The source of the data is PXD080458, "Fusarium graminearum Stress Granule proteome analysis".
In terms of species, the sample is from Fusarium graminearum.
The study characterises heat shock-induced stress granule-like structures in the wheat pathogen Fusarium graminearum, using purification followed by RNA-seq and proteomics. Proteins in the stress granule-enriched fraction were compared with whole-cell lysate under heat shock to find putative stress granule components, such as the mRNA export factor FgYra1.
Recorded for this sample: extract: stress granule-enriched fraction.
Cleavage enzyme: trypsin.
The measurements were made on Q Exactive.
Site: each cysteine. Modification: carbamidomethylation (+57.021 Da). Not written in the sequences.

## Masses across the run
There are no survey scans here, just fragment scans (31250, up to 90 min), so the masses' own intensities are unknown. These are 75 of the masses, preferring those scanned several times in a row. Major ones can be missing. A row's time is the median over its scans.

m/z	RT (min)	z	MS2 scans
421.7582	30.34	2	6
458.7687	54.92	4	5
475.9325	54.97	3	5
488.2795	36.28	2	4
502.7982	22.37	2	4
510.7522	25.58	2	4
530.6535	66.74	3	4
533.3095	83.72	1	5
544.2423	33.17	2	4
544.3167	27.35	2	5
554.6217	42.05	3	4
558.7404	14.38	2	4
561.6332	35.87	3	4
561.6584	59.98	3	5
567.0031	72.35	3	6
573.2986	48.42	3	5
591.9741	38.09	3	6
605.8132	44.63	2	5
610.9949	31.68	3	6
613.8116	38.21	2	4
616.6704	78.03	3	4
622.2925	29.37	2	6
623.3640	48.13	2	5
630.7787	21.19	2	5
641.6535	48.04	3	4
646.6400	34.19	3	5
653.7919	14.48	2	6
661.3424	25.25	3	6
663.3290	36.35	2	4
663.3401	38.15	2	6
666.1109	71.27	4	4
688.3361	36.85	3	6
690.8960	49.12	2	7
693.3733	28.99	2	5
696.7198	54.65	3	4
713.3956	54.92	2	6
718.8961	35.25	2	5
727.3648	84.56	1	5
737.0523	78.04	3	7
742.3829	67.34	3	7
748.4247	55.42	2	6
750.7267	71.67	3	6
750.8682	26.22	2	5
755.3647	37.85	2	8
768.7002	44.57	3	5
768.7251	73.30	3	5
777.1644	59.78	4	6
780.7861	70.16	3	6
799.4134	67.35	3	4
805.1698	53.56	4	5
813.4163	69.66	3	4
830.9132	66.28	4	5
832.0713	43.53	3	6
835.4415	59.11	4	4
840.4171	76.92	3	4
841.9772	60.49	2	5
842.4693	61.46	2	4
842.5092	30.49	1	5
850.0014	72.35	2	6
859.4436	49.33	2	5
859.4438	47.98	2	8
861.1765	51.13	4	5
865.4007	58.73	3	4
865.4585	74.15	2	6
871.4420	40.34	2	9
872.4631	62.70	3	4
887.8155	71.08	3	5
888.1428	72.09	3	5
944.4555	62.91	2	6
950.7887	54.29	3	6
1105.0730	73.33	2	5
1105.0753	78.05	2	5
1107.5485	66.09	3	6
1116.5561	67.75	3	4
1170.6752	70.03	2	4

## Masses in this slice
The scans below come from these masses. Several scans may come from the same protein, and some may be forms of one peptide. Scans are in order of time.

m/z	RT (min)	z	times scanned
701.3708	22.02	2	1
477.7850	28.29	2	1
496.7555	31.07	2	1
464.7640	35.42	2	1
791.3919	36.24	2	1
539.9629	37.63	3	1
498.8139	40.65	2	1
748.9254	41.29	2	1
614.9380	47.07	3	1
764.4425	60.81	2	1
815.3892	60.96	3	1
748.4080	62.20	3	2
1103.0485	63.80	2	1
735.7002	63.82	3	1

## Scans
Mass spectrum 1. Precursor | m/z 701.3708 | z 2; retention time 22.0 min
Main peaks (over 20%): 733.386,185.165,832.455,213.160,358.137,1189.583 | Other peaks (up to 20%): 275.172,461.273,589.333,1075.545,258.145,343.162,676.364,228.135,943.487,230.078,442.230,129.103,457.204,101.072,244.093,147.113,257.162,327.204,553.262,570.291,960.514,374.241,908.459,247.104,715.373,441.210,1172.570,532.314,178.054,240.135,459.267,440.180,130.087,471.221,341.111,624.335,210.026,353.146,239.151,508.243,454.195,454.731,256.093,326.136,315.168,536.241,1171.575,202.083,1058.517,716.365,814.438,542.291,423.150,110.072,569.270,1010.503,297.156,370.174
Interpreted peaks:
101.072,imm Q
129.103,y1-H2O
130.087,y1-NH3
147.113,y1
185.165,a2
202.083,int. GSG
213.160,b2
228.135,int. LN
230.078,int. ND
244.093,int. DQ
257.162,y2-H2O
258.145,y2-NH3
275.172,y2
297.156,int. SVQ-H2O
315.168,int. SVQ
327.204,b3
343.162,int. LND
358.137,int. NDQ
374.241,y3
442.230,b4
457.204,int. NDQV
461.273,y4
471.221,int. LNDQ
532.314,y5
553.262,b5-NH3
570.291,b5
589.333,y6
676.364,y7
715.373,y8-H2O
716.365,y8-NH3
733.386,y8
814.438,y9-H2O
832.455,y9
943.487,y10-NH3
960.514,y10
1058.517,y11-NH3
1075.545,y11
1171.575,y12-H2O
1189.583,y12
ID: VLNDQVGSGASVQK (confidence 0.99)

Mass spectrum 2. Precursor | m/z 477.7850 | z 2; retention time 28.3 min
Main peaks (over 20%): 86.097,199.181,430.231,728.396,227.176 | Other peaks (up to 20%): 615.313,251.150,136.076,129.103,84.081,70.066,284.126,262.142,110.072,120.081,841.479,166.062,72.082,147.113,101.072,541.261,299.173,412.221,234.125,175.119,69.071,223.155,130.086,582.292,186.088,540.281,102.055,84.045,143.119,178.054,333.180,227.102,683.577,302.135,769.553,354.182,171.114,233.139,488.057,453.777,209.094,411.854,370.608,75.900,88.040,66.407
Interpreted peaks:
70.066,imm P
84.045,imm Q-NH3
84.081,imm K-NH3
86.097,imm L/I
88.040,imm D
101.072,imm Q
129.103,y1-H2O
130.086,y1-NH3
143.119,int. IG-CO
147.113,y1
171.114,int. IG
186.088,int. GQ
199.181,a2
227.176,b2
262.142,y2
284.126,int. PAD
299.173,int. IGQ
333.180,y3
412.221,y4-H2O
430.231,y4
540.281,y5-H2O
541.261,y5-NH3
615.313,y6
728.396,y7
841.479,y8
ID: ILIGQPADK (confidence 0.99)

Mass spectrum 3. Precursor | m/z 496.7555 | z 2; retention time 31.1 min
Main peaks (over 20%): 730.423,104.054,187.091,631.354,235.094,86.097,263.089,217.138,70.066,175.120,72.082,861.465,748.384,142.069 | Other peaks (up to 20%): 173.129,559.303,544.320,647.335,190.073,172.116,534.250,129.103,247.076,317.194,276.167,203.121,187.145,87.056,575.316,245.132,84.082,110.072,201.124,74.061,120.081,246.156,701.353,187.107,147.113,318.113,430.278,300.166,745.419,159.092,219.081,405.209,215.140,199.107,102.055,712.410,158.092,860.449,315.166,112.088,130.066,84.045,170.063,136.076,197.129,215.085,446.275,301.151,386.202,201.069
Interpreted peaks:
72.082,imm V
86.097,imm L/I
87.056,imm N
104.054,imm M
112.088,imm R-NH3
158.092,y1-NH3
175.120,y1
187.107,int. VS
235.094,a2
246.156,y2
263.089,b2
300.166,y3-NH3
301.151,int. VSN
315.166,int. SNL
317.194,y3
386.202,int. SNLA
430.278,y4
544.320,y5
631.354,y6
712.410,y7-H2O
730.423,y7
861.465,y8
ID: MMVSNLAAR (confidence 0.99)

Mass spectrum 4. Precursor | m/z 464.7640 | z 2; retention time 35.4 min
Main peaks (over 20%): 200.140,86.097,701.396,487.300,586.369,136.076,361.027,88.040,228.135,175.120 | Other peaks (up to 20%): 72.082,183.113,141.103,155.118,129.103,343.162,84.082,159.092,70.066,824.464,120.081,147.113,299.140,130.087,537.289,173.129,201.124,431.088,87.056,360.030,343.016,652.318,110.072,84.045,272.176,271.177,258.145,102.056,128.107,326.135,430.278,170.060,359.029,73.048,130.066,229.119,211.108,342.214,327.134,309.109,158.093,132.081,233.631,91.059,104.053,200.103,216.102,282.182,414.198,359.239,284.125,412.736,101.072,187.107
Interpreted peaks:
72.082,imm V
86.097,imm L/I
87.056,a1
88.040,imm D
158.093,y1-NH3
175.120,y1
200.103,int. GAA
200.140,a2
201.124,int. ID-CO
211.108,b2-NH3
228.135,b2
229.119,int. ID
271.177,y2-NH3
326.135,b3-NH3
342.214,y3-NH3
343.162,b3
359.239,y3
430.278,y4
487.300,y5
586.369,y6
701.396,y7
ID: NIDVGAALR (confidence 0.99)

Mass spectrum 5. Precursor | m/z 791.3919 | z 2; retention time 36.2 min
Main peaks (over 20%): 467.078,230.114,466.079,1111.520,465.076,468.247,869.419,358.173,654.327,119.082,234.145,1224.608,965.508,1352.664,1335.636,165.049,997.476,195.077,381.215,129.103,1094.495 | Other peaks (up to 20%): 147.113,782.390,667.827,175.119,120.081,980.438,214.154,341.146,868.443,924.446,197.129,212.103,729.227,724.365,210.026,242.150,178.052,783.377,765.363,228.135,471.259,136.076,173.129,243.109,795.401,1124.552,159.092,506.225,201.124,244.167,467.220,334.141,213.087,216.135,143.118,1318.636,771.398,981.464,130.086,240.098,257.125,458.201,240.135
Interpreted peaks:
120.081,imm F
129.103,y1-H2O
130.086,y1-NH3
147.113,y1
159.092,imm W
212.103,b2-H2O
213.087,b2-NH3
214.154,int. QL-CO
216.135,y2-H2O
228.135,int. LN
230.114,b2
234.145,y2
242.150,int. QL
243.109,int. NQ
257.125,int. QQ
341.146,b3-NH3
358.173,b3
381.215,y3
458.201,int. NQSQ
468.247,y4
471.259,b4
654.327,y5
667.827,y11-H2O 2+
765.363,y6-NH3
782.390,y6
869.419,y7
997.476,y8
1094.495,y9-NH3
1111.520,y9
1224.608,y10
1335.636,y11-NH3
1352.664,y11
ID: TQQLNQSQWSFSK (confidence 0.90)

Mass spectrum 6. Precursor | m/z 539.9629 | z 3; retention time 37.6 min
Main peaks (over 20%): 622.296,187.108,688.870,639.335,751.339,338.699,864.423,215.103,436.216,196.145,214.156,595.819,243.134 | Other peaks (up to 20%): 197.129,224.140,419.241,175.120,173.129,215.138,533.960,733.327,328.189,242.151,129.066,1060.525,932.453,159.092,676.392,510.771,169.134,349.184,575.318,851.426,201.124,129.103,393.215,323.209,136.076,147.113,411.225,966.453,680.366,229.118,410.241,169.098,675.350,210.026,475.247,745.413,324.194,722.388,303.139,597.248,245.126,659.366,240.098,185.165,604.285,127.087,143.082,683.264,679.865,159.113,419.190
Interpreted peaks:
175.120,y1
214.156,a2
224.140,b2-H2O
242.151,b2
323.209,b3-H2O
324.194,b3-NH3
338.699,y5 2+
410.241,b4-H2O
411.225,b4-NH3
419.241,y3
475.247,y8 2+
510.771,y9 2+
533.960,precursor-H2O 3+
595.819,y11 2+
639.335,y12 2+
659.366,y5-NH3
676.392,y5
679.865,y13-H2O 2+
680.366,y13-H2O 2+ 13C
688.870,y13 2+
722.388,b14 2+
745.413,y14 2+
932.453,y8-NH3
1060.525,y10-NH3
ID: QIVSLGAGTDTRPFR (confidence 0.99)

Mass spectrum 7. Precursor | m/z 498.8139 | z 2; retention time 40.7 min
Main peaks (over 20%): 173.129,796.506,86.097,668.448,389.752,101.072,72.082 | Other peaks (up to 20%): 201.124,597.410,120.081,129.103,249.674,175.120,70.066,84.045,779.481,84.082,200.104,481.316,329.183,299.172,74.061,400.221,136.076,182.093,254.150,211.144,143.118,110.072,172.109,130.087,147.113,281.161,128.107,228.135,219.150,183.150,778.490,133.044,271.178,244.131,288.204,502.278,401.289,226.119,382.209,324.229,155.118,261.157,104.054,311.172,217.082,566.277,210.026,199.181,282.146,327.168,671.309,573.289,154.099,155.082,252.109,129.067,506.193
Interpreted peaks:
70.066,imm P
72.082,imm V
74.061,a1
84.045,imm Q-NH3
86.097,imm L/I
101.072,imm Q
172.109,int. QA-CO
173.129,a2
175.120,y1
183.150,int. PL-CO
200.104,int. QA
201.124,b2
211.144,int. PL
228.135,int. VQ
249.674,y4 2+
271.178,y2-NH3
288.204,y2
299.172,int. VQA
311.172,b3-H2O
324.229,int. PLL
329.183,b3
382.209,b4-H2O
400.221,b4
401.289,y3
481.316,y4-NH3
597.410,y5
668.448,y6
779.481,y7-NH3
796.506,y7
ID: TVQAVPLLR (confidence 0.99)

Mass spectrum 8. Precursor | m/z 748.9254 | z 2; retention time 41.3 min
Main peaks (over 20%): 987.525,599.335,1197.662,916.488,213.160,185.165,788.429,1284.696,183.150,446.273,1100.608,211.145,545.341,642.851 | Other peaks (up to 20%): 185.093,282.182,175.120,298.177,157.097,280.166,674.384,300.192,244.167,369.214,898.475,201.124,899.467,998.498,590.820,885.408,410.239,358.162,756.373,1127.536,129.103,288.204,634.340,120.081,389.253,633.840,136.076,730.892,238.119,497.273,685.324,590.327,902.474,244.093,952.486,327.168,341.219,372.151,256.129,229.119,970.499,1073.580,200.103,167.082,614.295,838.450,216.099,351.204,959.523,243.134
Interpreted peaks:
129.103,int. VG-CO
157.097,int. VG
167.082,int. SP-H2O
175.120,y1
183.150,int. PL-CO
185.093,int. SP
185.165,a2
200.103,int. AQ
201.124,int. LS
211.145,int. PL
213.160,b2
216.099,int. NE-CO
229.119,int. EV
244.093,int. NE
280.166,int. LSP-H2O
282.182,b3-H2O
288.204,y2
298.177,int. LSP
300.192,b3
369.214,int. SPLA
372.151,int. QNE
389.253,y3
410.239,int. PLAQ
446.273,y4
545.341,y5
590.327,y11-H2O 2+
590.820,y11-NH3 2+
599.335,y11 2+
633.840,y12-H2O 2+
634.340,y12-NH3 2+
642.851,y12 2+
674.384,y6
788.429,y7
898.475,y8-H2O
899.467,y8-NH3
916.488,y8
970.499,y9-NH3
987.525,y9
1100.608,y10
1197.662,y11
1284.696,y12
ID: VLSPLAQNEVGTIR (confidence 0.99)

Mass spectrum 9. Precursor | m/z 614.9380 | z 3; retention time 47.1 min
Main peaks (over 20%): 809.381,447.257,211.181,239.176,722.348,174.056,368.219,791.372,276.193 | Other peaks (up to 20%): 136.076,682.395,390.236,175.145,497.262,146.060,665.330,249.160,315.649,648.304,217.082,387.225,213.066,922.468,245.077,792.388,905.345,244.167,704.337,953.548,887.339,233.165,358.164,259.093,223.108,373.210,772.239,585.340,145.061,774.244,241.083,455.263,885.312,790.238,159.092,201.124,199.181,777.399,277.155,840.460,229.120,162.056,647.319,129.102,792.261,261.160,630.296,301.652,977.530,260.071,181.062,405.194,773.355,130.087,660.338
Interpreted peaks: nothing assigned
ID: none found

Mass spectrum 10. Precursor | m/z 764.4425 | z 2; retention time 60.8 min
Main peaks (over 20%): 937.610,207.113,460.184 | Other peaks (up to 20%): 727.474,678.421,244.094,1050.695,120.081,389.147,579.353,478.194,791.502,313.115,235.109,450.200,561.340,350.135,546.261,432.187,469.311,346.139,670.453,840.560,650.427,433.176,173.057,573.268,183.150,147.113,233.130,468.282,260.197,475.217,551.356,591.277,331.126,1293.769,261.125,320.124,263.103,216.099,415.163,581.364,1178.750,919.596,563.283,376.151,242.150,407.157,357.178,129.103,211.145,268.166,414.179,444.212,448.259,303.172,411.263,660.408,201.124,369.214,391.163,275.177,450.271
Interpreted peaks:
120.081,imm F
129.103,y1-H2O
147.113,y1
173.057,int. DG
183.150,int. LP-CO
207.113,a2
211.145,int. LP
235.109,b2
242.150,int. GAL
244.094,int. DGA
260.197,y2
263.103,int. FD
268.166,int. PLG
320.124,int. FDG
350.135,b3
357.178,int. DGAL
369.214,int. LGPT
389.147,b4-H2O
391.163,int. FDGA
407.157,b4
411.263,int. PTLV
450.200,a5
460.184,b5-H2O
469.311,y9 2+
478.194,b5
563.283,a6
573.268,b6-H2O
579.353,int. PLGPTL
581.364,y12-NH3 2+
591.277,b6
670.453,y6
727.474,y7
840.560,y8
919.596,y9-H2O
937.610,y9
1050.695,y10
1178.750,y12
1293.769,y13
ID: SFDGALPLGPTLVLK (confidence 0.99)

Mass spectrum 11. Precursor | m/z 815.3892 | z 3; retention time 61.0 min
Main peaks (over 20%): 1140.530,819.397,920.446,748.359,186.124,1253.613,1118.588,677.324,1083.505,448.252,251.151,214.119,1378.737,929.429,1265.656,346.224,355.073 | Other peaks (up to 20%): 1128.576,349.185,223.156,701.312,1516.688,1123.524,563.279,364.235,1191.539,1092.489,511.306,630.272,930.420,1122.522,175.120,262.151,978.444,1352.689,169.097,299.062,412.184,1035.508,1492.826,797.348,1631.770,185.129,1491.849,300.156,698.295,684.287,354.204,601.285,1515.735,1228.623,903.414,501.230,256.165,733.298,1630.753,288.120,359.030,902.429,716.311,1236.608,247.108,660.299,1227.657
Interpreted peaks:
175.120,y1
185.129,int. AL
186.124,a2
214.119,b2
262.151,y2
288.120,int. SEA
300.156,int. ALD
349.185,y3
412.184,b4-H2O
448.252,y4
501.230,b5
563.279,y5
630.272,b6
660.299,y6-NH3
677.324,y6
684.287,b7-NH3
701.312,b7
748.359,y7
819.397,y8
902.429,y9-H2O
903.414,y9-NH3
920.446,y9
929.429,b9
1083.505,y10
1092.489,b10
1122.522,y11-H2O
1123.524,y11-H2O 13C
1140.530,y11
1191.539,b11
1253.613,y12
1352.689,y13
1515.735,y14
1630.753,y15
1631.770,y15 13C
ID: NVSEAEALDYVLGYTAANDVSSR (confidence 0.99)

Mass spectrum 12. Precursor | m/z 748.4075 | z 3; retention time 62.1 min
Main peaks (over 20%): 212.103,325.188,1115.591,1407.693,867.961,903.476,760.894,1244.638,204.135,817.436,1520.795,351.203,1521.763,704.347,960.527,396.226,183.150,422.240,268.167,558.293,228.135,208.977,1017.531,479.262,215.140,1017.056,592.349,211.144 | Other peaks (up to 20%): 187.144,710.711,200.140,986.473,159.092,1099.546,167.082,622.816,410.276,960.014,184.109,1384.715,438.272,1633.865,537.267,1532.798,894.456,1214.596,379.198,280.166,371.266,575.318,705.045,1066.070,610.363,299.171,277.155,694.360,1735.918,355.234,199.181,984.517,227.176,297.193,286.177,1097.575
Interpreted peaks:
183.150,a2
184.109,int. PN-CO
187.144,int. TI-CO
199.181,int. II-CO
200.140,int. NL-CO
204.135,y2
211.144,b2
212.103,int. PN
215.140,int. TI
227.176,int. II
228.135,int. NL
268.167,int. LAT-H2O
277.155,int. IY
286.177,int. LAT
297.193,a3
299.171,int. NLA
325.188,b3
351.203,y3
396.226,int. PNLA
410.276,a4
422.240,y4
438.272,b4
537.267,y5
558.293,y10 2+
592.349,b6-H2O
610.363,b6
622.816,y11 2+
704.347,y12 2+
710.711,y19 3+
760.894,y13 2+
817.436,y14 2+
867.961,y15 2+
903.476,y16 2+
960.014,y17 2+
1097.575,y10-H2O
1115.591,y10
1244.638,y11
1407.693,y12
1520.795,y13
1633.865,y14
ID: IPNLATIIYEPIRPDDAFGK (confidence 0.99)

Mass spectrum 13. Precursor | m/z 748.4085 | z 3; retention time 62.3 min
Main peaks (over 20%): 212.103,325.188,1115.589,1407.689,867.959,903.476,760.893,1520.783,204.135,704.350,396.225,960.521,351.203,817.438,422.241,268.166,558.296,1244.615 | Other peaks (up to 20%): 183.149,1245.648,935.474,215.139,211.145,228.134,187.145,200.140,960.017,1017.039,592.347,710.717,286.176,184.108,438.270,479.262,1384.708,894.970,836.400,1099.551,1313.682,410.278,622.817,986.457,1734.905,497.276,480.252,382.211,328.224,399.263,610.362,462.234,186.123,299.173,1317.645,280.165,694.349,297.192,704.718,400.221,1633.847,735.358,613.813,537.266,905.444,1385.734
Same precursor as scan 12 and at about the same time. The peaks in common include scan 12's y13, y13 2+, y14, y14 2+, y15 2+, y16 2+, y17 2+ and y19 3+.
Interpreted peaks:
183.149,a2
184.108,int. PN-CO
186.123,y2-H2O
187.145,int. TI-CO
200.140,int. NL-CO
204.135,y2
211.145,b2
212.103,int. PN
215.139,int. TI
228.134,int. NL
268.166,int. LAT-H2O
286.176,int. LAT
297.192,a3
299.173,int. NLA
325.188,b3
328.224,int. TII
351.203,y3
396.225,int. PNLA
399.263,int. LATI
400.221,int. NLAT
410.278,a4
422.241,y4
438.270,b4
497.276,int. PNLAT
537.266,y5
558.296,y10 2+
592.347,b6-H2O
610.362,b6
613.813,y11-H2O 2+
622.817,y11 2+
694.349,int. PIRPDD
704.350,y12 2+
710.717,y19 3+
760.893,y13 2+
817.438,y14 2+
867.959,y15 2+
894.970,y16-NH3 2+
903.476,y16 2+
905.444,y8
960.017,y17 2+
960.521,y17 2+ 13C
1017.039,y18 2+
1115.589,y10
1244.615,y11
1407.689,y12
1520.783,y13
1633.847,y14
1734.905,y15
ID: IPNLATIIYEPIRPDDAFGK (confidence 0.99)

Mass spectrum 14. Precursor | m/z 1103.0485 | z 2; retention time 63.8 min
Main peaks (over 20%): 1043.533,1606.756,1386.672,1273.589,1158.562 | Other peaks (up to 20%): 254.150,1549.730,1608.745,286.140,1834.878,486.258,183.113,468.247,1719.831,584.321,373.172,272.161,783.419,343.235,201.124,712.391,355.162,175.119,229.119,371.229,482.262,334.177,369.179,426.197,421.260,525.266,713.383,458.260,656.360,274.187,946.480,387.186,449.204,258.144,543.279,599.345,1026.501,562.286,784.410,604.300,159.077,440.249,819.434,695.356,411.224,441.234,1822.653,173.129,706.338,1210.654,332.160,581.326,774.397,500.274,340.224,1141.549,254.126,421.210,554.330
Interpreted peaks:
159.077,int. SA
173.129,a2
175.119,y1
183.113,b2-H2O
201.124,b2
229.119,int. DL
254.150,b3-H2O
258.144,int. SAV
272.161,b3
274.187,y2
286.140,int. AVD
332.160,int. PYA
334.177,int. LGY
343.235,a4
371.229,b4
373.172,int. SAVD
421.260,y3
449.204,int. DLGY
458.260,a5
468.247,b5-H2O
486.258,b5
581.326,b6-H2O
584.321,y4
599.345,b6
656.360,b7
695.356,y5-NH3
783.419,y6
819.434,b8
946.480,y7
1026.501,y8-NH3
1043.533,y8
1158.562,y9
1273.589,y10
1386.672,y11
1549.730,y12
1606.756,y13
1719.831,y14
1834.878,y15
ID: LSAVDLGYLDDPYAQYFVR (confidence 0.99)

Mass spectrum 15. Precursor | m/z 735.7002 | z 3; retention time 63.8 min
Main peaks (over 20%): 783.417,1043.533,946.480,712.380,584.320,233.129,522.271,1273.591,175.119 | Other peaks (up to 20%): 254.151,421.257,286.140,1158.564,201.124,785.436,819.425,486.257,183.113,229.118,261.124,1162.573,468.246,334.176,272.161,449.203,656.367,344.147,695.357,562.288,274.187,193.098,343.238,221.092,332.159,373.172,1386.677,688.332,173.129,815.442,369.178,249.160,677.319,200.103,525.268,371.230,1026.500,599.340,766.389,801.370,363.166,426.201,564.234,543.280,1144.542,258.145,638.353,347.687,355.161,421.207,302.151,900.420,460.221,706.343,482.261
The same neutral mass as scan 14, at another charge and at about the same time. Recurring here: that scan's y3, y4, y6, y7, y8, y9, y10 and y11.
Interpreted peaks:
173.129,a2
175.119,y1
183.113,b2-H2O
193.098,int. GY-CO
200.103,int. AQ
201.124,b2
221.092,int. GY
229.118,int. DL
233.129,int. PY-CO
254.151,b3-H2O
258.145,int. SAV
261.124,int. PY
272.161,b3
274.187,y2
286.140,int. AVD
332.159,int. PYA
334.176,int. LGY
344.147,int. LDD
363.166,int. YAQ
371.230,b4
373.172,int. SAVD
421.257,y3
449.203,int. DLGY
460.221,int. PYAQ
468.246,b5-H2O
486.257,b5
522.271,y8 2+
584.320,y4
599.340,b6
638.353,b7-H2O
656.367,b7
695.357,y5-NH3
712.380,y5
766.389,y6-NH3
783.417,y6
819.425,b8
946.480,y7
1026.500,y8-NH3
1043.533,y8
1158.564,y9
1162.573,b11
1273.591,y10
1386.677,y11
ID: LSAVDLGYLDDPYAQYFVR (confidence 0.99)

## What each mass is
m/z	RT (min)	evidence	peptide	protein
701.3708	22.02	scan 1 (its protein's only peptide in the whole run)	VLNDQVGSGASVQK	BPL/LPL catalytic domain-containing protein (A0A2H3HJ14) (rests on one peptide)
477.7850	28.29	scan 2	ILIGQPADK	Enoyl reductase (ER) domain-containing protein (A0A4E9DVG4)
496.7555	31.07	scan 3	MMVSNLAAR	PPM1
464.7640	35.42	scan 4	NIDVGAALR	Enoyl reductase (ER) domain-containing protein (A0A4E9DVG4)
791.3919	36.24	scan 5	TQQLNQSQWSFSK	Enoyl reductase (ER) domain-containing protein (A0A4E9DVG4)
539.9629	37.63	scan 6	QIVSLGAGTDTRPFR	PPM1
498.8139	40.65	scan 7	TVQAVPLLR	PPM1
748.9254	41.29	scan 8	VLSPLAQNEVGTIR	Enoyl reductase (ER) domain-containing protein (A0A4E9DVG4)
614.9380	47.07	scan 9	no label	-
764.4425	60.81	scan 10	SFDGALPLGPTLVLK	Enoyl reductase (ER) domain-containing protein (A0A4E9DVG4)
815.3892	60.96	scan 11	NVSEAEALDYVLGYTAANDVSSR	Enoyl reductase (ER) domain-containing protein (A0A4E9DVG4)
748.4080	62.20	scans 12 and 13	IPNLATIIYEPIRPDDAFGK	PPM1
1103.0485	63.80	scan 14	LSAVDLGYLDDPYAQYFVR	PPM1
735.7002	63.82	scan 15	LSAVDLGYLDDPYAQYFVR	PPM1

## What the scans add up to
- Scans 2, 4, 5, 8, 10 and 11: 6 peptides of Enoyl reductase (ER) domain-containing protein (FUG_LOCUS122043, A0A4E9DVG4, Gibberella zeae). These scans cover residues 13-30, 61-74 and 141-191 of its 658 residues.
- Scans 3, 6, 7, 12, 13, 14 and 15: 5 peptides of Leucine carboxyl methyltransferase 1 (PPM1, Q4ICG8, Gibberella zeae). These scans cover residues 52-70, 116-130, 157-165 and 258-286 of its 375 residues.